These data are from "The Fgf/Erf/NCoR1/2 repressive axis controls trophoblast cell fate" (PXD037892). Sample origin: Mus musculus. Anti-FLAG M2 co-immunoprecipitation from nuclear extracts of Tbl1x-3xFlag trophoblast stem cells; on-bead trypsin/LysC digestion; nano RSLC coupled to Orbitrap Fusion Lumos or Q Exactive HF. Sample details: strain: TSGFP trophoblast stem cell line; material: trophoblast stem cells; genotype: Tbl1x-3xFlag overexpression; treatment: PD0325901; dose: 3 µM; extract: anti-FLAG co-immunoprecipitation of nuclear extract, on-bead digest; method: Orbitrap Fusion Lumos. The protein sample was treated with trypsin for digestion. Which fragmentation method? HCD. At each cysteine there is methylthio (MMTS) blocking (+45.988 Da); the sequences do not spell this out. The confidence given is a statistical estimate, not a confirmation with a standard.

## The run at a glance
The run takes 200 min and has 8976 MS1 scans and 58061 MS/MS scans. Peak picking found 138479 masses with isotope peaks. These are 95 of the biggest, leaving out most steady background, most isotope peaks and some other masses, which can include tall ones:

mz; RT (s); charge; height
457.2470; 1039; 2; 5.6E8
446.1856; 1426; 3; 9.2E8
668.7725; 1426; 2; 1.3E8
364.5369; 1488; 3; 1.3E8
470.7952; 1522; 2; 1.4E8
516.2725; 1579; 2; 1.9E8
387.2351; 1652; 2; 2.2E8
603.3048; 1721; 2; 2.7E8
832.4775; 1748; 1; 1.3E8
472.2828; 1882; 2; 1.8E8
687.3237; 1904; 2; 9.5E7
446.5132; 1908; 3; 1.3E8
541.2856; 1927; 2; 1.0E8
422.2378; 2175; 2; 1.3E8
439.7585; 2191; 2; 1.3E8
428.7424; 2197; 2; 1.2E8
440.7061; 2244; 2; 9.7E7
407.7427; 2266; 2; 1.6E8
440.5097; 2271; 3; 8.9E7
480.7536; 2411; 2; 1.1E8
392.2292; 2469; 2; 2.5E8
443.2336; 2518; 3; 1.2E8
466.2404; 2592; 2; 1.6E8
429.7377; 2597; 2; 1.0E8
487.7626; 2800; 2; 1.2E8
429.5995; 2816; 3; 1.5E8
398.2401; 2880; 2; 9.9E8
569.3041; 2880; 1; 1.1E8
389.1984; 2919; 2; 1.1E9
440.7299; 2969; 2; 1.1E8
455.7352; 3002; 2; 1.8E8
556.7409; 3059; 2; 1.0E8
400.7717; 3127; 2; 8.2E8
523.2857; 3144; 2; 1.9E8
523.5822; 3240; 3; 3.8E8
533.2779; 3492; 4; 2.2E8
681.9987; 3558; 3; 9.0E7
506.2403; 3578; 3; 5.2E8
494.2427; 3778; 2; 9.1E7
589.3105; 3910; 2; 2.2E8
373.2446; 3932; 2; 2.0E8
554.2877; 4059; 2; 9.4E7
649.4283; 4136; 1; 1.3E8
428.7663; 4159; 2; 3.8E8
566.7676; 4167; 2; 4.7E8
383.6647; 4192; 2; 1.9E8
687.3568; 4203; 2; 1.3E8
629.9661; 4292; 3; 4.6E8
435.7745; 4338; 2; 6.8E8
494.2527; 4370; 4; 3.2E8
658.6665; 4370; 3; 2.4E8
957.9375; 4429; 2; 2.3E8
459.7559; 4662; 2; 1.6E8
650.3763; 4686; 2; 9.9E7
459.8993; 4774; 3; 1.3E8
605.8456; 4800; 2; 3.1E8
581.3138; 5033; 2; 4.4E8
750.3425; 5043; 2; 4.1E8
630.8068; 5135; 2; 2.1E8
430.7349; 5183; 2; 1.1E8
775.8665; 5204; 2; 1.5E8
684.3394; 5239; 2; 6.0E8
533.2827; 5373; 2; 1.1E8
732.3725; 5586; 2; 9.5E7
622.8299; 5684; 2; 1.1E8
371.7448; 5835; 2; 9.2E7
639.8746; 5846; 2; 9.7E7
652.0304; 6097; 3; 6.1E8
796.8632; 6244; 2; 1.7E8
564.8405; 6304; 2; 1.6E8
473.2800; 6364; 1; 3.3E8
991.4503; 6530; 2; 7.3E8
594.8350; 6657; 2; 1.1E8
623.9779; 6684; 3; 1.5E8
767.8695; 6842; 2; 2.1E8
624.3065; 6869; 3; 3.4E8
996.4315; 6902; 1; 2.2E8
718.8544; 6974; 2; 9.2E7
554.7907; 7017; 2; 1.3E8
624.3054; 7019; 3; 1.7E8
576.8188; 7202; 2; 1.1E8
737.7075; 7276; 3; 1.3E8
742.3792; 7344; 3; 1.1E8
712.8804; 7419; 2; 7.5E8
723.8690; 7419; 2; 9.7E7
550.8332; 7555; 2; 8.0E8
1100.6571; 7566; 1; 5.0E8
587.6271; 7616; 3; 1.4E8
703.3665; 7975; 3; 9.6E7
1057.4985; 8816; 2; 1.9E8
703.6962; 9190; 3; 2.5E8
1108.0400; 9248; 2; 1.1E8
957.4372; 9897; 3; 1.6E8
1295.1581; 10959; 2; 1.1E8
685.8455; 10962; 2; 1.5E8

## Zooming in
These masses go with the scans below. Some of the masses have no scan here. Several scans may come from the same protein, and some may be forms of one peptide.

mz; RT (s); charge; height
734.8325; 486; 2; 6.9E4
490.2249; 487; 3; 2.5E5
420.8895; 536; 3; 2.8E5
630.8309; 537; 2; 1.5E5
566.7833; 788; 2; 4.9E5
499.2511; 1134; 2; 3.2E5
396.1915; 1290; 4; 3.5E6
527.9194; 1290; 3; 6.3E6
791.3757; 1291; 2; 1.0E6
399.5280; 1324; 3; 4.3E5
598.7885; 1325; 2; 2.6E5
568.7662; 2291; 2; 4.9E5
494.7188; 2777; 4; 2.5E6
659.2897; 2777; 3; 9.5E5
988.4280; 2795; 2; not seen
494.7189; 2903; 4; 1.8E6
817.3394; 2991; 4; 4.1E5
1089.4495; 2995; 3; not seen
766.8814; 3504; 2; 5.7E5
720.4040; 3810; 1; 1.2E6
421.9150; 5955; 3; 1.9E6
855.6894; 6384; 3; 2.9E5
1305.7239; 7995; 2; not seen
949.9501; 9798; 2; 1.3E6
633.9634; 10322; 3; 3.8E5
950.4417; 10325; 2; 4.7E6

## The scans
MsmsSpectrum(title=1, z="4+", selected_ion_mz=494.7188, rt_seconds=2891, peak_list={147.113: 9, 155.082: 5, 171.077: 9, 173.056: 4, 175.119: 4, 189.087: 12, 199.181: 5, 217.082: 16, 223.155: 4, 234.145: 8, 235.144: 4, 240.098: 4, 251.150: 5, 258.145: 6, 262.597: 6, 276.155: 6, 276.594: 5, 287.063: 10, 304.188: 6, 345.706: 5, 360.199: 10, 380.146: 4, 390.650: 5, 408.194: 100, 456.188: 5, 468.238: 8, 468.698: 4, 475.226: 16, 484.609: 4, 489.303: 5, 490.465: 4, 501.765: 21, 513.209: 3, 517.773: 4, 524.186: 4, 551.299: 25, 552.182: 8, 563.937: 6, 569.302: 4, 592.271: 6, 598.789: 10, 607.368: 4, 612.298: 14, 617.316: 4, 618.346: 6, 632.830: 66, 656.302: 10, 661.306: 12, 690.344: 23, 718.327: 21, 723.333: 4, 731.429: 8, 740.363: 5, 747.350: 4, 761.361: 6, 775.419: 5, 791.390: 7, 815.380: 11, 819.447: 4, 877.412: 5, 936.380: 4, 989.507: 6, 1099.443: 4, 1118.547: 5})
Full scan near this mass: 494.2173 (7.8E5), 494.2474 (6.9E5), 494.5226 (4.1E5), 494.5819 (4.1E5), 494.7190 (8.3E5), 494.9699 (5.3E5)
Ions assigned: 147.113 y_1; 234.145 y_2; 276.594 b_5^2; 287.063 b_2; 390.650 b_7^2; 468.698 b_9^2; 490.465 precursor-NH3^4; 524.186 a_5; 552.182 b_5; 563.937 y_16^3; 598.789 y_11^2; 612.298 y_6; 656.302 y_12^2; 723.333 y_7-NH3; 740.363 y_7; 877.412 y_8; 936.380 b_9; 1099.443 b_10
Peptide call: CHAGHLN[Deamidated]GVYHQGGTYSK
Certainty: 99%
Protein: Fibrinogen gamma chain (Fgg, Q8VCM7)

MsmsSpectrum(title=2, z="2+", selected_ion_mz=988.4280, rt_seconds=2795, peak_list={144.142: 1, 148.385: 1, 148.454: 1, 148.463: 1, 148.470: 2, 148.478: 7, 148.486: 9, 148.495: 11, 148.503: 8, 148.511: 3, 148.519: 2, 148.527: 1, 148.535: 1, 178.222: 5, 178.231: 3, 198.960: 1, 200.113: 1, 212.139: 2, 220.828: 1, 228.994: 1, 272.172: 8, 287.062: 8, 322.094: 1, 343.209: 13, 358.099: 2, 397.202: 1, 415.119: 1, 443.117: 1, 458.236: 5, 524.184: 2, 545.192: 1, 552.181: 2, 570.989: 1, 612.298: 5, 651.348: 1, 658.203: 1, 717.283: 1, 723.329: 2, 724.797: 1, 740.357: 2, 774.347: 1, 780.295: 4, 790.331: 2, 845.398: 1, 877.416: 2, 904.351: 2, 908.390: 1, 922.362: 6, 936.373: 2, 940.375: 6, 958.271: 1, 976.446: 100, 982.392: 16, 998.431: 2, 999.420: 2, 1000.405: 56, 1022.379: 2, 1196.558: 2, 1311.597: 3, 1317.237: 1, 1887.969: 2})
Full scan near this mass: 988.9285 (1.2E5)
Same neutral mass as scan 1, in a different charge state, but 2 min earlier. Recurring here: scan 1's b_2, b_5, b_9, y_6, y_7 and y_8.
Ions assigned: 287.062 b_2; 358.099 b_3; 397.202 y_3; 415.119 b_4; 524.184 a_5; 552.181 b_5; 612.298 y_6; 723.329 y_7-NH3; 740.357 y_7; 780.295 b_7; 790.331 b_15^2; 845.398 y_16^2; 877.416 y_8; 908.390 a_9; 936.373 b_9; 1196.558 y_11; 1311.597 y_12
Peptide call: CHAGHLN[Deamidated]GVYHQGGTYSK
Certainty: 90%
Protein: Fibrinogen gamma chain (Fgg, Q8VCM7)

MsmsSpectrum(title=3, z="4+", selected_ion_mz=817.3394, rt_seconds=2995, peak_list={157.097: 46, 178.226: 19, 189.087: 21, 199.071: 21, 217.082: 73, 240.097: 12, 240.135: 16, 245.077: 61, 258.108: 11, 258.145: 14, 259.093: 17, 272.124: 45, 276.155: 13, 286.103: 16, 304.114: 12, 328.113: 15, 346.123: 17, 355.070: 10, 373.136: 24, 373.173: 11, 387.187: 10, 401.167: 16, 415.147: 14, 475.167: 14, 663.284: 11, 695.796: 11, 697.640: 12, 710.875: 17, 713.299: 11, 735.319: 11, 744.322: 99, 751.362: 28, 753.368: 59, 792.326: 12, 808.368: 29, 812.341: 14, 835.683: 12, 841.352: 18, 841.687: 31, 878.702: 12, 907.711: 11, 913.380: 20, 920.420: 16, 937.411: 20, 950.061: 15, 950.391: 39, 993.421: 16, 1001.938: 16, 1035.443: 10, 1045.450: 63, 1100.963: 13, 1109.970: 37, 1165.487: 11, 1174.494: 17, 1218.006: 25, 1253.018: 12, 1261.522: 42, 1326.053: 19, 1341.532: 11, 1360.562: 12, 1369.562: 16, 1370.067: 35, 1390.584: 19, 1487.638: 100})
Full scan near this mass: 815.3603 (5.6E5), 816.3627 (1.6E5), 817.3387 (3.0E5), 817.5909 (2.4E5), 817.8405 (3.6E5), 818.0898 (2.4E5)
Ions assigned: 157.097 b_2; 189.087 internal SE-CO; 199.071 internal SE-H2O; 217.082 internal SE; 240.097 internal EQ-H2O; 245.077 internal DE; 258.108 internal EQ; 258.145 y_2-H2O; 259.093 internal EE; 272.124 b_3; 276.155 y_2; 286.103 internal SES-H2O; 304.114 internal SES; 328.113 internal SEE-H2O; 346.123 internal SEE; 373.136 internal DEQ; 373.173 a_4; 387.187 y_3-H2O; 401.167 b_4; 475.167 internal EESE; 663.284 y_5; 695.796 y_11^2; 735.319 y_12-H2O^2; 744.322 y_12^2; 792.326 y_6; 808.368 y_13^2; 812.341 y_20^3; 841.352 y_21^3; 841.687 y_21^3 13C; 913.380 y_23^3; 920.420 y_7; 937.411 y_15^2; 993.421 y_16-NH3^2; 1001.938 y_16^2; 1035.443 y_8; 1045.450 y_17^2; 1100.963 y_18-H2O^2; 1109.970 y_18^2; 1165.487 y_19-H2O^2; 1174.494 y_19^2; 1218.006 y_20^2; 1253.018 y_21-NH3^2; 1261.522 y_21^2; 1326.053 y_22^2; 1360.562 y_23-H2O^2; 1369.562 y_23^2; 1370.067 y_23^2 13C; 1390.584 y_11; 1487.638 y_12
Peptide call: GVDEQSESSEESEEEKPPEEDKEEEEEK
Certainty: 99%
Protein: General transcription factor IIF subunit 1 (Gtf2f1, Q3THK3)

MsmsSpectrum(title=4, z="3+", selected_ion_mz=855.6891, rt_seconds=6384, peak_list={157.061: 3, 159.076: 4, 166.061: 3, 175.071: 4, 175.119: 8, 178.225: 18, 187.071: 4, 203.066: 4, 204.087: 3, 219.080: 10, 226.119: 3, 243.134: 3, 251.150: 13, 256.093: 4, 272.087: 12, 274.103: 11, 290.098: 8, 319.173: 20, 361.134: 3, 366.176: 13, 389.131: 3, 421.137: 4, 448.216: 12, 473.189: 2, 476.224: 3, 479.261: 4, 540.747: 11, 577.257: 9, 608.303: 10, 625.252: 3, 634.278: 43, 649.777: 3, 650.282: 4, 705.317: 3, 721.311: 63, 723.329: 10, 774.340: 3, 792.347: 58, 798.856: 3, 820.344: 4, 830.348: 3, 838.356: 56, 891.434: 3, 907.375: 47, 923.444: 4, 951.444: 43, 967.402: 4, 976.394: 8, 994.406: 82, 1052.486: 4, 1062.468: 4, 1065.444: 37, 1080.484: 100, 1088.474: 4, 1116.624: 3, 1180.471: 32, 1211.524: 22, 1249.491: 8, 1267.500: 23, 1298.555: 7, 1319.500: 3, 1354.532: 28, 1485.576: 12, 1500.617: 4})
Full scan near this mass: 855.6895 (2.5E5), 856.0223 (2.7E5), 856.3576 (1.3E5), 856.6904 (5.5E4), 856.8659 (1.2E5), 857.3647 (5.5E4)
Ions assigned: 157.061 internal SS-H2O; 159.076 internal AS; 175.071 internal SS; 175.119 y_1; 187.071 internal DA; 203.066 internal SD; 219.080 internal MS; 243.134 internal LE; 251.150 b_2; 256.093 internal SDA-H2O; 272.087 internal SSD-H2O; 274.103 internal SDA; 290.098 internal SSD; 319.173 y_3; 361.134 internal SSDA; 366.176 b_3; 389.131 internal DASD; 421.137 internal MSSD; 448.216 y_4; 473.189 internal DLED; 476.224 b_8^2; 479.261 b_4; 540.747 b_9^2; 577.257 y_5; 608.303 b_5; 625.252 y_13-H2O^2; 634.278 y_6; 649.777 b_11^2; 650.282 b_11^2 13C; 705.317 b_6-H2O; 721.311 y_7; 723.329 b_6; 774.340 y_8-H2O; 792.347 y_8; 820.344 b_7-H2O; 838.356 b_7; 907.375 y_9; 923.444 a_8; 951.444 b_8; 976.394 y_10-H2O; 994.406 y_10; 1052.486 a_9; 1062.468 b_9-H2O; 1065.444 y_11; 1080.484 b_9; 1180.471 y_12; 1211.524 b_10; 1249.491 y_13-H2O; 1267.500 y_13; 1298.555 b_11; 1354.532 y_14; 1485.576 y_15; 1500.617 b_13
Peptide call: IHDLEDDLEMSSDASDASGEEGSR
Certainty: 99%
Protein: General transcription factor IIF subunit 1 (Gtf2f1, Q3THK3)

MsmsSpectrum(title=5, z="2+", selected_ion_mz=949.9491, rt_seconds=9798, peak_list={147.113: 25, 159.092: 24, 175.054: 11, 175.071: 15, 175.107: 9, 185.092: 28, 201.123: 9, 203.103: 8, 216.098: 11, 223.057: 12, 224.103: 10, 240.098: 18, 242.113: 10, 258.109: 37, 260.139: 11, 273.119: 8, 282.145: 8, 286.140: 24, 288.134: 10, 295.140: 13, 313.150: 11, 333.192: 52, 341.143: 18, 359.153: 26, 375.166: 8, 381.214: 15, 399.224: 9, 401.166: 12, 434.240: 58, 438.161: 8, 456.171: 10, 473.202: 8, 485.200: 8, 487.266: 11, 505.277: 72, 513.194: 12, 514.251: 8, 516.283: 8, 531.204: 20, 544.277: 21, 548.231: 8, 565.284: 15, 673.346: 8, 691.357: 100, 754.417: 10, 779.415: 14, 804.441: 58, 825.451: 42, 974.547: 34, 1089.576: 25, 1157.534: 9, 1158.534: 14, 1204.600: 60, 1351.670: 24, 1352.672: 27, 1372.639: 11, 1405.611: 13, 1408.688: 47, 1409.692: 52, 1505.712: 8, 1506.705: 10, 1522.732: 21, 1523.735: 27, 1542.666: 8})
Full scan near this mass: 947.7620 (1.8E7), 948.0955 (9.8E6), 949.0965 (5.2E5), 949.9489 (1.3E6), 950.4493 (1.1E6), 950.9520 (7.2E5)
Ions assigned: 147.113 y_1; 159.092 immonium W; 175.071 b_2; 175.107 internal TT-CO; 185.092 internal TT-H2O; 203.103 internal TT; 216.098 internal TN; 258.109 b_3-H2O; 260.139 internal TW-CO; 273.119 internal TNG; 286.140 internal DGI; 288.134 internal TW; 333.192 y_2; 359.153 b_4-H2O; 399.224 internal DGII; 401.166 internal DDGI; 434.240 y_3; 473.202 b_5-H2O; 487.266 y_4-H2O; 505.277 y_4; 531.204 b_6-NH3; 548.231 b_6; 673.346 y_5-H2O; 691.357 y_5; 804.441 y_6; 974.547 y_8; 1089.576 y_9; 1204.600 y_10; 1351.670 y_11; 1352.672 y_11 13C; 1408.688 y_12; 1409.692 y_12 13C; 1505.712 y_13-NH3; 1506.705 y_13-NH3 13C; 1522.732 y_13; 1523.735 y_13 13C
Peptide call: SSTTNGFDDGIIWATWK
Certainty: 99%
Protein: Fibrinogen gamma chain (Fgg, Q8VCM7)

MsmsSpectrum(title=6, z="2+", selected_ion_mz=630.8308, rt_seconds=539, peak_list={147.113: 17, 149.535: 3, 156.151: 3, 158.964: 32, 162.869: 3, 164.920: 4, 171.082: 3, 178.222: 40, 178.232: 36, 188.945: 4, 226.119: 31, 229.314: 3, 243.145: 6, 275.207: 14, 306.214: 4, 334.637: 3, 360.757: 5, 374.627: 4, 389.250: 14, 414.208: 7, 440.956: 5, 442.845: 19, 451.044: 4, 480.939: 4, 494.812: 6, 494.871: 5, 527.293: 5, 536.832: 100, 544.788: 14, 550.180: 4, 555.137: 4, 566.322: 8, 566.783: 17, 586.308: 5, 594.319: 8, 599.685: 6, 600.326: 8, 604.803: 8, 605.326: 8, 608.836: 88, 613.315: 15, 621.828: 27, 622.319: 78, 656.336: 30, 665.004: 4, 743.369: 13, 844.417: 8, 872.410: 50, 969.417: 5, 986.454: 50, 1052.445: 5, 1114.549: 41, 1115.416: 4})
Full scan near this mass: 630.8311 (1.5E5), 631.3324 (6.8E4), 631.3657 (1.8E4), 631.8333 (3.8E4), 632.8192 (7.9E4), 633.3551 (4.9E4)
Ions assigned: 147.113 y_1; 243.145 internal NK; 275.207 y_2; 389.250 y_3; 414.208 b_3; 527.293 b_4; 605.326 y_5; 621.828 precursor-H2O^2; 622.319 precursor-NH3^2; 656.336 b_5; 743.369 b_6; 844.417 a_7; 872.410 b_7; 969.417 b_8-NH3; 986.454 b_8; 1114.549 b_9
Peptide call: RQELESENKK
Certainty: 99%
Protein: Unconventional myosin-Va (Myo5a, Q99104) (or a close relative)

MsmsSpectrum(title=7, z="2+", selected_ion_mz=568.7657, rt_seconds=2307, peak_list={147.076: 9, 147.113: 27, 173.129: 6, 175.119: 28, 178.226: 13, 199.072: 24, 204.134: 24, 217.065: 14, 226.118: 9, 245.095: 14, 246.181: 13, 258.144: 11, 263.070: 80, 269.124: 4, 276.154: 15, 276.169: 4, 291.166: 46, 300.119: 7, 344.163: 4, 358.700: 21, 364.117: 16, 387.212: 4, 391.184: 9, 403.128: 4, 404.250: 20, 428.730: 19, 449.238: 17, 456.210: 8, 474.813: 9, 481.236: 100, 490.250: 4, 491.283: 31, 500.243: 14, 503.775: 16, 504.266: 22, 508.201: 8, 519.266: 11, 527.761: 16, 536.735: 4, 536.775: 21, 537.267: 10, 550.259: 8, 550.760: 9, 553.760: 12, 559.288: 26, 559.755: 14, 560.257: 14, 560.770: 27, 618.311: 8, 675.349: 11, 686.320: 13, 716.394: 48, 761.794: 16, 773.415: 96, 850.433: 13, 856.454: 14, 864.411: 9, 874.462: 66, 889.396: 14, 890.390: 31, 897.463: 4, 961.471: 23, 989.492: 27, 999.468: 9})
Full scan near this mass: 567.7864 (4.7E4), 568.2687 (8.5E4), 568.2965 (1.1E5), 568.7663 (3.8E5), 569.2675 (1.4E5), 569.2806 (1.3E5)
Ions assigned: 147.113 y_1; 199.072 b_2-CH4SO; 204.134 y_2; 226.118 internal PQ; 258.144 internal LSG; 263.070 b_2; 291.166 y_3; 300.119 b_3-CH4SO; 358.700 y_7^2; 364.117 b_3; 387.212 y_8^2; 403.128 b_4-H2O; 404.250 y_4; 428.730 y_9-H2O^2; 491.283 y_5; 560.257 precursor-NH3^2; 716.394 y_7; 773.415 y_8; 856.454 y_9-H2O; 874.462 y_9; 989.492 y_10
Peptide call: M[Oxidation]DTGPQSLSGK
Certainty: 99%
Protein: General transcription factor IIF subunit 1 (Gtf2f1, Q3THK3)

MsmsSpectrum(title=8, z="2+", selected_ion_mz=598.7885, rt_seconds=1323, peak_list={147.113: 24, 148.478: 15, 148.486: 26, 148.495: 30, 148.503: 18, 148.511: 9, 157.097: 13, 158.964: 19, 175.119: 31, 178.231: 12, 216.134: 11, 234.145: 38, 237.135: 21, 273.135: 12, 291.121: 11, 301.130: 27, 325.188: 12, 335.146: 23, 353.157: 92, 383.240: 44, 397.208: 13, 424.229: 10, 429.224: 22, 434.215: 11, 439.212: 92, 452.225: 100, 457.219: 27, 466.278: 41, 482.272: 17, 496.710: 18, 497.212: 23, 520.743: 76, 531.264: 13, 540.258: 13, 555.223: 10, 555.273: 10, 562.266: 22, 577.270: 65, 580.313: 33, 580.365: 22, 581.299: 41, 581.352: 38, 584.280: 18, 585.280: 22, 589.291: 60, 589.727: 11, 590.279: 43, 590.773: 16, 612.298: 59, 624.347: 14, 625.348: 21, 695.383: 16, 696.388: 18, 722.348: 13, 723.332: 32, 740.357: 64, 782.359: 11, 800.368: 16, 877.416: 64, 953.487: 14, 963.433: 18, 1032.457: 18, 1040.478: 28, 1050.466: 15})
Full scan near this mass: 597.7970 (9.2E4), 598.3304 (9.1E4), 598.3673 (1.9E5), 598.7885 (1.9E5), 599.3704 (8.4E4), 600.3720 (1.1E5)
Against scan 2, the neutral mass is about 779.28 Da lighter. The peaks in common include that scan's y_3, y_6, y_7 and y_8. Shifted by that mass: scan 2's b_9 to 157.097 (b_2 here).
Ions assigned: 147.113 y_1; 157.097 b_2; 216.134 y_2-H2O; 234.145 y_2; 397.208 y_3; 429.224 a_4; 439.212 y_8^2; 457.219 b_4; 520.743 y_9^2; 555.273 y_5; 585.280 b_5; 590.279 precursor-NH3^2; 612.298 y_6; 722.348 y_7-H2O; 723.332 y_7-NH3; 740.357 y_7; 782.359 b_8-H2O; 800.368 b_8; 877.416 y_8; 963.433 b_9; 1032.457 b_10-H2O; 1040.478 y_9; 1050.466 b_10
Peptide call: GVYHQGGTYSK
Certainty: 99%
Protein: Fibrinogen gamma chain (Fgg, Q8VCM7)

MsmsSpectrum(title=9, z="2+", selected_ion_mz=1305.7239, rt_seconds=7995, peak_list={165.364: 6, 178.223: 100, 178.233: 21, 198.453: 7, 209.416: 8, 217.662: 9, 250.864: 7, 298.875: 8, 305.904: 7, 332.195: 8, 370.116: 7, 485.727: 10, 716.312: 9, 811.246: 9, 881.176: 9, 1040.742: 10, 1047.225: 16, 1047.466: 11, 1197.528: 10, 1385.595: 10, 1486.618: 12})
Ions assigned: no assignments
Peptide call: none found

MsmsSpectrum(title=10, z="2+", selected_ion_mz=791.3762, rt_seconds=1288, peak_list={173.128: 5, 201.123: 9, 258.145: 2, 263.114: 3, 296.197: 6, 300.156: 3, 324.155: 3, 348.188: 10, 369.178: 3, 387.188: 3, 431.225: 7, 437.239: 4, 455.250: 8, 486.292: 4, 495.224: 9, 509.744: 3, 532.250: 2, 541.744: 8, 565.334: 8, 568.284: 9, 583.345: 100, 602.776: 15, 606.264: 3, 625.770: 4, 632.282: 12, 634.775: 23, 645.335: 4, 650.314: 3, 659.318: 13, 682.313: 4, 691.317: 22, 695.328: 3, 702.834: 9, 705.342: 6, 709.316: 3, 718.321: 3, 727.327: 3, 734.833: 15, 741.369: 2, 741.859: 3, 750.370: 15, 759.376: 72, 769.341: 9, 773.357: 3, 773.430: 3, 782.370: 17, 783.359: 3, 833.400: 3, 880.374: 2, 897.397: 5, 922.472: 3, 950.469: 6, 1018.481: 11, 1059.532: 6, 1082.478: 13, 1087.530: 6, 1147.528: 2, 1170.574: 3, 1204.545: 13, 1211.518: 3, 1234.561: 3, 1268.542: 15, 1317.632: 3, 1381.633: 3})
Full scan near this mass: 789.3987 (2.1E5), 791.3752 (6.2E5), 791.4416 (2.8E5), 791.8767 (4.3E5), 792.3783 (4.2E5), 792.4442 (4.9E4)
Ions assigned: 173.128 a_2; 201.123 b_2; 258.145 internal SIG; 296.197 b_3-H2O; 300.156 internal IGE; 348.188 y_4; 387.188 internal SIGE; 431.225 y_5-CH4SO; 495.224 y_5; 509.744 y_10-CH4SO^2; 541.744 y_10^2; 568.284 y_6-CH4SO; 602.776 y_12-CH4SO^2; 606.264 y_11^2; 625.770 y_12-H2O^2; 632.282 y_6; 634.775 y_12^2; 659.318 y_13-CH4SO^2; 682.313 y_13-H2O^2; 691.317 y_13^2; 702.834 y_14-CH4SO^2; 705.342 y_7-CH4SO; 709.316 b_14-H2O^2; 718.321 b_14^2; 734.833 y_14^2; 759.376 precursor-CH4SO^2; 769.341 y_7; 782.370 precursor-H2O^2; 833.400 y_8-CH4SO; 880.374 y_8-NH3; 897.397 y_8; 922.472 a_9; 950.469 b_9; 1018.481 y_10-CH4SO; 1059.532 a_10; 1082.478 y_10; 1087.530 b_10; 1147.528 y_11-CH4SO; 1204.545 y_12-CH4SO; 1211.518 y_11; 1234.561 b_11; 1268.542 y_12; 1317.632 y_13-CH4SO; 1381.633 y_13
Peptide call: LSIGEGQQHHM[Oxidation]GGSK
Certainty: 99%
Protein: Fibrinogen gamma chain (Fgg, Q8VCM7)

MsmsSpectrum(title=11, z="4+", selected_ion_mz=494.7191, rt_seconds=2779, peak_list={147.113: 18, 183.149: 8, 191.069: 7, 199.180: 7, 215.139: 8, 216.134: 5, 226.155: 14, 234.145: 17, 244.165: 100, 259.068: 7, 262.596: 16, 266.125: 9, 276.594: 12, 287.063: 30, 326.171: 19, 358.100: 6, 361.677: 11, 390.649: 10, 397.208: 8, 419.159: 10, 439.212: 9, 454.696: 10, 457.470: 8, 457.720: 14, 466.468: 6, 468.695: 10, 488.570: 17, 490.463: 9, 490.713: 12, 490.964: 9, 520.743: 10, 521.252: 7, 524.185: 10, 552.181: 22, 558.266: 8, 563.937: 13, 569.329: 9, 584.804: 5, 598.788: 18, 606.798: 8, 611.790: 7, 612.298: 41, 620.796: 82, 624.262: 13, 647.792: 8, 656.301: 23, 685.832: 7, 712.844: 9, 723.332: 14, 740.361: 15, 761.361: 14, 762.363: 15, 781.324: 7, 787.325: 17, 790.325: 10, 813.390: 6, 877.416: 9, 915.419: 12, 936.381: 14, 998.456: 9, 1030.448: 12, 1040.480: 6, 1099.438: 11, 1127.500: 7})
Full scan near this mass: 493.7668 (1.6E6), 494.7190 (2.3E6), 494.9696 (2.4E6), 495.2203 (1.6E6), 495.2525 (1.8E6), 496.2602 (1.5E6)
Same precursor as scan 1, but 2 min earlier. Shared peaks include scan 1's y_1, y_2, y_6, y_7, y_8, y_11^2, y_12^2 and y_16^3.
Ions assigned: 147.113 y_1; 216.134 y_2-H2O; 234.145 y_2; 259.068 a_2; 266.125 internal HQ; 276.594 b_5^2; 287.063 b_2; 358.100 b_3; 361.677 y_7-H2O^2; 390.649 b_7^2; 397.208 y_3; 419.159 b_8^2; 439.212 y_8^2; 457.470 y_17^4; 457.720 y_17^4 13C; 468.695 b_9^2; 490.463 precursor-NH3^4; 490.713 precursor-NH3^4 13C; 490.964 precursor-NH3^4 13C2; 520.743 y_9^2; 521.252 y_14^3; 524.185 a_5; 552.181 b_5; 563.937 y_16^3; 598.788 y_11^2; 612.298 y_6; 647.792 y_12-NH3^2; 656.301 y_12^2; 712.844 y_13^2; 723.332 y_7-NH3; 740.361 y_7; 781.324 b_15-H2O^2; 790.325 b_15^2; 877.416 y_8; 936.381 b_9; 1040.480 y_9; 1099.438 b_10
Peptide call: CHAGHLN[Deamidated]GVYHQGGTYSK
Certainty: 99%
Protein: Fibrinogen gamma chain (Fgg, Q8VCM7)

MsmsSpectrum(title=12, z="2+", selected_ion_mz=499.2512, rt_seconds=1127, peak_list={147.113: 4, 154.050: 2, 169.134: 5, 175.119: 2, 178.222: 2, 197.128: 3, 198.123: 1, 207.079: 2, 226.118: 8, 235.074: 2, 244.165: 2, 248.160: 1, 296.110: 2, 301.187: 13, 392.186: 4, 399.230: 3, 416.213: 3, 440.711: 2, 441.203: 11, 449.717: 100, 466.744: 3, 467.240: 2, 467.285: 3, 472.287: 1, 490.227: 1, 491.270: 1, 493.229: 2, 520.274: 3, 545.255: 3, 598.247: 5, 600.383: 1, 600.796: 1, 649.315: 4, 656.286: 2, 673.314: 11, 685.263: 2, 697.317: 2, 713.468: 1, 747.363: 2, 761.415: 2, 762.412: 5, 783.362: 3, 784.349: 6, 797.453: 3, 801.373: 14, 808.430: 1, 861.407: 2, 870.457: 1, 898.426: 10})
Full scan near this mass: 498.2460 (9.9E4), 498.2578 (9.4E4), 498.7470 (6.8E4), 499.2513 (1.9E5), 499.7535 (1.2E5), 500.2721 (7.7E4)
Ions assigned: 147.113 y_1; 169.134 a_2; 197.128 b_2; 198.123 internal PQ-CO; 226.118 internal PQ; 244.165 y_2; 301.187 y_3; 392.186 y_7-H2O^2; 416.213 y_4; 440.711 y_8-H2O^2; 441.203 y_8-NH3^2; 449.717 y_8^2; 545.255 y_5; 598.247 internal PQQED; 656.286 y_6-NH3; 673.314 y_6; 697.317 b_6; 783.362 y_7-H2O; 784.349 y_7-NH3; 801.373 y_7; 898.426 y_8
Peptide call: VPQQEDGPK
Certainty: 99%
Protein: General transcription factor IIF subunit 1 (Gtf2f1, Q3THK3)

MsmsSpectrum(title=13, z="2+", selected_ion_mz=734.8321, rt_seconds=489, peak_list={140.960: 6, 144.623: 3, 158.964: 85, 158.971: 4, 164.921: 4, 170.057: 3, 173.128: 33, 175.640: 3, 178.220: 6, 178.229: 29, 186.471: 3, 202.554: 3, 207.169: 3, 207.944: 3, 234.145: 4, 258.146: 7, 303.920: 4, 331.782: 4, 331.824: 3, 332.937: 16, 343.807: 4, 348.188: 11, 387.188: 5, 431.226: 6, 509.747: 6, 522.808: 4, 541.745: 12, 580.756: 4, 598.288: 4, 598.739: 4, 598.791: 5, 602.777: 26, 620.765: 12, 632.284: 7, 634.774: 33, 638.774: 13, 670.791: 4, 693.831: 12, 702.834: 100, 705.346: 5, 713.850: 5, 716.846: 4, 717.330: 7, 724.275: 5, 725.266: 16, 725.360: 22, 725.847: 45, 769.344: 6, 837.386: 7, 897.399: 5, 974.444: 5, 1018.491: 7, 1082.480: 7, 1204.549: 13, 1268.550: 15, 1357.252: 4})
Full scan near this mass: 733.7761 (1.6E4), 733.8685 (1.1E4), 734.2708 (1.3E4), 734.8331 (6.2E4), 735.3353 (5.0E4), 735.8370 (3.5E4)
Relative to scan 10, the neutral mass is about 113.09 Da lighter. The peaks in common include that scan's y_4, y_6, y_7, y_8, y_10, y_10^2, y_12 and y_12^2. Moved by the same mass: that scan's b_9 to 837.386 (b_8 here), b_10 to 974.444 (b_9 here).
Ions assigned: 173.128 a_2; 234.145 y_2; 258.146 b_3; 348.188 y_4; 387.188 b_4; 431.226 y_5-CH4SO; 509.747 y_10-CH4SO^2; 541.745 y_10^2; 580.756 b_11-H2O^2; 602.777 y_12-CH4SO^2; 632.284 y_6; 634.774 y_12^2; 702.834 precursor-CH4SO^2; 705.346 y_7-CH4SO; 769.344 y_7; 837.386 b_8; 897.399 y_8; 974.444 b_9; 1082.480 y_10; 1204.549 y_12-CH4SO; 1268.550 y_12
Peptide call: SIGEGQQHHM[Oxidation]GGSK
Certainty: 99%
Protein: Fibrinogen gamma chain (Fgg, Q8VCM7)

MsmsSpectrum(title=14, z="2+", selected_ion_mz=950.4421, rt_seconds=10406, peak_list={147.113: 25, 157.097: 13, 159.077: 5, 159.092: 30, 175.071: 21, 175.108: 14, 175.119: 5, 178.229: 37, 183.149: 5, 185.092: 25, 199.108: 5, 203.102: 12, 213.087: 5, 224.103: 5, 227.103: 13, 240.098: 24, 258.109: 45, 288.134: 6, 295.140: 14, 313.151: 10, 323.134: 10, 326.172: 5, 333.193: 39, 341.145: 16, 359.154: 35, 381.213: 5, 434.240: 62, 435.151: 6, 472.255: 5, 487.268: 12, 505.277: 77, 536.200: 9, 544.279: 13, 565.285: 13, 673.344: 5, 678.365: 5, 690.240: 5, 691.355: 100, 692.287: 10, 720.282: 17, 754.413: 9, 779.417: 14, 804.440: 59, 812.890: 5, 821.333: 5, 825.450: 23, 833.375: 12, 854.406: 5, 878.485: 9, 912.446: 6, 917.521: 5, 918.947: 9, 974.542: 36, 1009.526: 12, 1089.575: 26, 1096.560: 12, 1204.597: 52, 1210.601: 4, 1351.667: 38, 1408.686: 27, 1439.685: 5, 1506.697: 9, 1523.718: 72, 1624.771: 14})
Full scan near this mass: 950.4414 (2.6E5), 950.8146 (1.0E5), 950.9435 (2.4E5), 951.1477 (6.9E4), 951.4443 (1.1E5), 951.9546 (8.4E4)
Compared with scan 5, the neutral mass is about 0.99 Da heavier. The peaks in common include that scan's y_4, y_5, y_6, y_8, y_9, y_10, y_11 and y_12. Moved by the same mass: scan 5's y_13 to 1523.718.
Ions assigned: 147.113 y_1; 159.092 immonium W; 175.071 b_2; 175.108 internal TT-CO; 185.092 internal TT-H2O; 203.102 internal TT; 258.109 b_3-H2O; 288.134 internal TW; 333.193 y_2; 359.154 b_4-H2O; 434.240 y_3; 435.151 internal N[Deamidated]GFD; 472.255 internal IWAT; 487.268 y_4-H2O; 505.277 y_4; 673.344 y_5-H2O; 691.355 y_5; 804.440 y_6; 812.890 y_14^2; 854.406 y_15-H2O^2; 917.521 y_7; 974.542 y_8; 1089.575 y_9; 1204.597 y_10; 1351.667 y_11; 1408.686 y_12; 1506.697 y_13-NH3; 1523.718 y_13; 1624.771 y_14
Peptide call: SSTTN[Deamidated]GFDDGIIWATWK
Certainty: 99%
Protein: Fibrinogen gamma chain (Fgg, Q8VCM7)

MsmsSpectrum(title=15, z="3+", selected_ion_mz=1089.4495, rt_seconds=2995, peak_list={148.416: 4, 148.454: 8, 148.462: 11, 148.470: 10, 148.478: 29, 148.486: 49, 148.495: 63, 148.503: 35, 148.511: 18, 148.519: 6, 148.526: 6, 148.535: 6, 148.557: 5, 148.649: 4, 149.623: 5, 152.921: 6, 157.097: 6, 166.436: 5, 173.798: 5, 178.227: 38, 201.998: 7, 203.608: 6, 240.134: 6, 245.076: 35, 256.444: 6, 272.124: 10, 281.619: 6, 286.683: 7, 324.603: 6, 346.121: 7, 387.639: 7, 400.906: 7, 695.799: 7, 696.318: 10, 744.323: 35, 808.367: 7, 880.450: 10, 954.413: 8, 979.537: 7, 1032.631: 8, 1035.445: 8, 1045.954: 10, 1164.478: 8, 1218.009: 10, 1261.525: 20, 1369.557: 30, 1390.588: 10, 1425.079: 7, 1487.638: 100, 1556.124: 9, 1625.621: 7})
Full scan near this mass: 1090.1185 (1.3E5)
The same neutral mass as scan 3, in a different charge state and at about the same time. Recurring here: scan 3's y_11, y_11^2, y_12, y_12^2, y_13^2, y_20^2, y_21^2 and y_23^2.
Ions assigned: 157.097 b_2; 272.124 b_3; 346.121 internal SEE; 695.799 y_11^2; 696.318 internal PPEEDK; 744.323 y_12^2; 808.367 y_13^2; 1035.445 y_8; 1218.009 y_20^2; 1261.525 y_21^2; 1369.557 y_23^2; 1390.588 y_11; 1425.079 y_24-NH3^2; 1487.638 y_12
Peptide call: GVDEQSESSEESEEEKPPEEDKEEEEEK
Certainty: 90%
Protein: General transcription factor IIF subunit 1 (Gtf2f1, Q3THK3)

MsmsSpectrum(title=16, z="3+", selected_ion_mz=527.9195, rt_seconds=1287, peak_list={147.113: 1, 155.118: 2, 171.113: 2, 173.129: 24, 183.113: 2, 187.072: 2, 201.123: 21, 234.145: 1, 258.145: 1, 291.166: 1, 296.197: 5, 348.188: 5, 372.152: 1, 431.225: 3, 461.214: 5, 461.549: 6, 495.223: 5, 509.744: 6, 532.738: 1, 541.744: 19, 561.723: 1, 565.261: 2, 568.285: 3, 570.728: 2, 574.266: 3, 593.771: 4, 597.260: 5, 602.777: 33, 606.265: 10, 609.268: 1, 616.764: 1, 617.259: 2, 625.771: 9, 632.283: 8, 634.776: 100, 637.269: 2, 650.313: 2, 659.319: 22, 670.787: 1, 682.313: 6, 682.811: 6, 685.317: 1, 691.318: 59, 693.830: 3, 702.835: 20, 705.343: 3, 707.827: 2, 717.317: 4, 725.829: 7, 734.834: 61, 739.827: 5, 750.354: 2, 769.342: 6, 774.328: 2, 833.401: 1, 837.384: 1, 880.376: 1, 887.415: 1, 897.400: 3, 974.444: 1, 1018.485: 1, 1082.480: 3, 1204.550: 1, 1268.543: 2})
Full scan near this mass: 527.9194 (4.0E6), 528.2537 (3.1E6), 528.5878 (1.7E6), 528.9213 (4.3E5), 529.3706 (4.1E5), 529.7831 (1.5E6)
The same neutral mass as scan 10, in a different charge state and at about the same time. Recurring here: scan 10's y_8, y_10, y_10^2, y_11^2, y_12, y_12^2, y_13^2 and y_14^2.
Ions assigned: 147.113 y_1; 171.113 internal IG; 173.129 a_2; 183.113 b_2-H2O; 187.072 internal GE; 201.123 b_2; 234.145 y_2; 258.145 internal SIG; 291.166 y_3; 296.197 b_3-H2O; 348.188 y_4; 372.152 internal GEGQ; 431.225 y_5-CH4SO; 461.214 y_13^3; 461.549 y_13^3 13C; 495.223 y_5; 509.744 y_10-CH4SO^2; 532.738 y_10-H2O^2; 541.744 y_10^2; 568.285 y_6-CH4SO; 574.266 y_11-CH4SO^2; 597.260 y_11-H2O^2; 602.777 y_12-CH4SO^2; 606.265 y_11^2; 609.268 b_11-NH3^2; 625.771 y_12-H2O^2; 632.283 y_6; 634.776 y_12^2; 659.319 y_13-CH4SO^2; 682.313 y_13-H2O^2; 682.811 y_13-NH3^2; 691.318 y_13^2; 702.835 y_14-CH4SO^2; 705.343 y_7-CH4SO; 725.829 y_14-H2O^2; 734.834 y_14^2; 769.342 y_7; 833.401 y_8-CH4SO; 880.376 y_8-NH3; 897.400 y_8; 1018.485 y_10-CH4SO; 1082.480 y_10; 1204.550 y_12-CH4SO; 1268.543 y_12
Peptide call: LSIGEGQQHHM[Oxidation]GGSK
Certainty: 99%
Protein: Fibrinogen gamma chain (Fgg, Q8VCM7)

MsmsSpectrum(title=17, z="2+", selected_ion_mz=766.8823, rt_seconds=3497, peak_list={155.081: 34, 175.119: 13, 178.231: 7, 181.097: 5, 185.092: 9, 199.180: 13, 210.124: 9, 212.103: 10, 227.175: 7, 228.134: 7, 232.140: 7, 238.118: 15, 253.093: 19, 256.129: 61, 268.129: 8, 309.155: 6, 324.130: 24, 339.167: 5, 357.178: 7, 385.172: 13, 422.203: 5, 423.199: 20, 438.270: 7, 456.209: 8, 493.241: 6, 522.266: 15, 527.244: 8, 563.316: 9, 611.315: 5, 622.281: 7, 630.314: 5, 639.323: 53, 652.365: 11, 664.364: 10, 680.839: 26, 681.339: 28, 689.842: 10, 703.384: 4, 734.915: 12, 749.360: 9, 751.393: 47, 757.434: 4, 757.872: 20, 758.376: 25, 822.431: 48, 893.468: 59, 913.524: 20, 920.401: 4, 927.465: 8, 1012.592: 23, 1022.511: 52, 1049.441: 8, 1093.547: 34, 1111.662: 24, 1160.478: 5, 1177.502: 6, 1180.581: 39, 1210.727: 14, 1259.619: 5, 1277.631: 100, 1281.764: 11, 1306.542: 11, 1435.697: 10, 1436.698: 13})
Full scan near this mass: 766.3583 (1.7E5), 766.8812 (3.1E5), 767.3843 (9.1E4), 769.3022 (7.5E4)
Ions assigned: 155.081 b_2; 175.119 y_1; 185.092 internal PS; 228.134 a_3; 238.118 b_3-H2O; 256.129 b_3; 357.178 internal TPSA; 385.172 internal PSAE; 422.203 b_5-H2O; 456.209 internal PSAEA; 493.241 b_6-H2O; 527.244 internal PSAEAA; 563.316 y_5; 622.281 b_7-H2O; 630.314 y_13-H2O^2; 639.323 y_13^2; 664.364 y_6; 680.839 y_14-H2O^2; 681.339 y_14-H2O^2 13C; 689.842 y_14^2; 751.393 y_7; 757.872 precursor-H2O^2; 758.376 precursor-H2O^2 13C; 822.431 y_8; 893.468 y_9; 1022.511 y_10; 1093.547 y_11; 1180.581 y_12; 1259.619 y_13-H2O; 1277.631 y_13; 1435.697 y_15; 1436.698 y_15 13C
Peptide call: PGTPSAEAASTSSTLR
Certainty: 99%
Protein: General transcription factor IIF subunit 1 (Gtf2f1, Q3THK3)

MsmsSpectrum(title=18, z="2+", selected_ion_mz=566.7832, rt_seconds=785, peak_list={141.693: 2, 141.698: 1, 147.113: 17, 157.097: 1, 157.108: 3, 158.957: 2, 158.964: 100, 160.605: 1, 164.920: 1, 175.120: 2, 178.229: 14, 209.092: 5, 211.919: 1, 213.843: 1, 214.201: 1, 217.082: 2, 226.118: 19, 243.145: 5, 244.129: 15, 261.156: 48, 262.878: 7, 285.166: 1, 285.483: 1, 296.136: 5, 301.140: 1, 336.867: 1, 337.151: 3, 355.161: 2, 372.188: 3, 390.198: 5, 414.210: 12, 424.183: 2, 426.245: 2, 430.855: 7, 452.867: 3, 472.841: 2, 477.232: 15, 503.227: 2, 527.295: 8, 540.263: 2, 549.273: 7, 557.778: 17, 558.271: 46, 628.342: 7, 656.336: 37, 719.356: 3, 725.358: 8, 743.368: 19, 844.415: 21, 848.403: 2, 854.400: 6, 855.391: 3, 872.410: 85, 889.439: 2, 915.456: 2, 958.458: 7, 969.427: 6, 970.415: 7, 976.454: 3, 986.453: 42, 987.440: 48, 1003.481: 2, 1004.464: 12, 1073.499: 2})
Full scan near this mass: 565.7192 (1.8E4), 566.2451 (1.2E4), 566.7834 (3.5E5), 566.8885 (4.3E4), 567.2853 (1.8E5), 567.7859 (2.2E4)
Relative to scan 6, the neutral mass is about 128.10 Da lighter. Recurring here: that scan's b_3, b_4, b_5, b_6, b_7, b_8 and y_1. Moved by the same mass: scan 6's y_3 to 261.156 (y_2 here), y_5 to 477.232 (y_4 here).
Ions assigned: 147.113 y_1; 217.082 internal ES; 243.145 y_2-H2O; 244.129 y_2-NH3; 261.156 y_2; 285.166 b_2; 372.188 b_6^2; 390.198 y_3; 414.210 b_3; 477.232 y_4; 527.295 b_4; 557.778 precursor-H2O^2; 558.271 precursor-NH3^2; 628.342 a_5; 656.336 b_5; 719.356 y_6; 725.358 b_6-H2O; 743.368 b_6; 844.415 a_7; 848.403 y_7; 854.400 b_7-H2O; 855.391 b_7-NH3; 872.410 b_7; 958.458 a_8; 969.427 b_8-NH3; 976.454 y_8; 986.453 b_8
Peptide call: RQELESENK
Certainty: 99%
Protein: Unconventional myosin-Va (Myo5a, Q99104) (or a close relative)

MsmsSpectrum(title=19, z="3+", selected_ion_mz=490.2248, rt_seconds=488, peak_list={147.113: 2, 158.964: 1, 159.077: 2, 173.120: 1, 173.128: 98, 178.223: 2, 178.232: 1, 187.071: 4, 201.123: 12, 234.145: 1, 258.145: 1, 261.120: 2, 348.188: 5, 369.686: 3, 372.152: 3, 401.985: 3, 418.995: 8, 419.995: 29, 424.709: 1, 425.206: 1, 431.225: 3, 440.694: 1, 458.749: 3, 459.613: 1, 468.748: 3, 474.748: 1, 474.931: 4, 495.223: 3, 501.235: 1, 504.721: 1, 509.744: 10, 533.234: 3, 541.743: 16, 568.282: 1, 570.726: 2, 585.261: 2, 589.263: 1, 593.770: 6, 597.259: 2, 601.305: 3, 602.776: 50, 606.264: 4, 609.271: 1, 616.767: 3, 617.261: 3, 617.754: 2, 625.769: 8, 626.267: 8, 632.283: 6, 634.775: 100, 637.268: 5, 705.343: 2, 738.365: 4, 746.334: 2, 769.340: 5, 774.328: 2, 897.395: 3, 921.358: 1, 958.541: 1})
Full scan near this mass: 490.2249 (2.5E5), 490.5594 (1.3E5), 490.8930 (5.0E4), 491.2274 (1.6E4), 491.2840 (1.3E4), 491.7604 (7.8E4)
Same neutral mass as scan 13, in a different charge state and at about the same time. Recurring here: scan 13's b_3, y_2, y_4, y_6, y_7, y_8, y_10^2 and y_12^2.
Ions assigned: 147.113 y_1; 159.077 internal GE-CO; 173.128 a_2; 187.071 internal GE; 201.123 b_2; 234.145 y_2; 258.145 b_3; 348.188 y_4; 372.152 internal GEGQ; 431.225 y_5-CH4SO; 440.694 y_8-NH3^2; 495.223 y_5; 504.721 y_9-NH3^2; 509.744 y_10-CH4SO^2; 533.234 y_10-NH3^2; 541.743 y_10^2; 568.282 y_6-CH4SO; 597.259 y_11-H2O^2; 602.776 y_12-CH4SO^2; 606.264 y_11^2; 625.769 y_12-H2O^2; 626.267 y_12-NH3^2; 632.283 y_6; 634.775 y_12^2; 705.343 y_7-CH4SO; 769.340 y_7; 897.395 y_8
Peptide call: SIGEGQQHHM[Oxidation]GGSK
Certainty: 99%
Protein: Fibrinogen gamma chain (Fgg, Q8VCM7)

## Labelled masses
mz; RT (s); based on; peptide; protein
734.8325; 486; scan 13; SIGEGQQHHM[Oxidation]GGSK; Fgg
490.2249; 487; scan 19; SIGEGQQHHM[Oxidation]GGSK; Fgg
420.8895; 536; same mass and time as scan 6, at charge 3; RQELESENKK; Myo5a (or a close relative)
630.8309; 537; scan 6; RQELESENKK; Myo5a (or a close relative)
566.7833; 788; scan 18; RQELESENK; Myo5a (or a close relative)
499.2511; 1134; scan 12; VPQQEDGPK; Gtf2f1
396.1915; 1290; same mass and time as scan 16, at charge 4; LSIGEGQQHHM[Oxidation]GGSK; Fgg
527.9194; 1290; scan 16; LSIGEGQQHHM[Oxidation]GGSK; Fgg
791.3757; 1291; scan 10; LSIGEGQQHHM[Oxidation]GGSK; Fgg
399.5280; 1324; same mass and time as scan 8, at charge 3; GVYHQGGTYSK; Fgg
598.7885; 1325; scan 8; GVYHQGGTYSK; Fgg
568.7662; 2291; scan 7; M[Oxidation]DTGPQSLSGK; Gtf2f1
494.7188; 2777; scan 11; CHAGHLN[Deamidated]GVYHQGGTYSK; Fgg
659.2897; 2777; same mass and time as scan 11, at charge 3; CHAGHLN[Deamidated]GVYHQGGTYSK; Fgg
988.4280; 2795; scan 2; CHAGHLN[Deamidated]GVYHQGGTYSK; Fgg
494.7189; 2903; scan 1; CHAGHLN[Deamidated]GVYHQGGTYSK; Fgg
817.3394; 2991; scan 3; GVDEQSESSEESEEEKPPEEDKEEEEEK; Gtf2f1
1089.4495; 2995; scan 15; GVDEQSESSEESEEEKPPEEDKEEEEEK; Gtf2f1
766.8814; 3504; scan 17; PGTPSAEAASTSSTLR; Gtf2f1
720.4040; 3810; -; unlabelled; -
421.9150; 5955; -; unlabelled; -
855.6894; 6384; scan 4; IHDLEDDLEMSSDASDASGEEGSR; Gtf2f1
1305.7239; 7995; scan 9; unlabelled; -
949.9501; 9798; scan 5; SSTTNGFDDGIIWATWK; Fgg
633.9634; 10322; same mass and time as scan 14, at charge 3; SSTTN[Deamidated]GFDDGIIWATWK; Fgg
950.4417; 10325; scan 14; SSTTN[Deamidated]GFDDGIIWATWK; Fgg

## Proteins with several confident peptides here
- Scans 1, 2, 5, 8, 10, 11, 13, 14, 16 and 19: 5 peptides of Fibrinogen gamma chain (Fgg, Q8VCM7). These scans cover residues 364-398 and 417-431 of its 436 residues.
- Scans 3, 4, 7, 12, 15 and 17: 5 peptides of General transcription factor IIF subunit 1 (Gtf2f1, Q3THK3). These scans cover residues 207-230, 291-327, 387-402 and 425-435 of its 508 residues.
- Scans 6 and 18: 2 peptides of Unconventional myosin-Va (Myo5a, Q99104). These scans cover residues 1208-1217 of its 1853 residues. Each could also come from a close relative.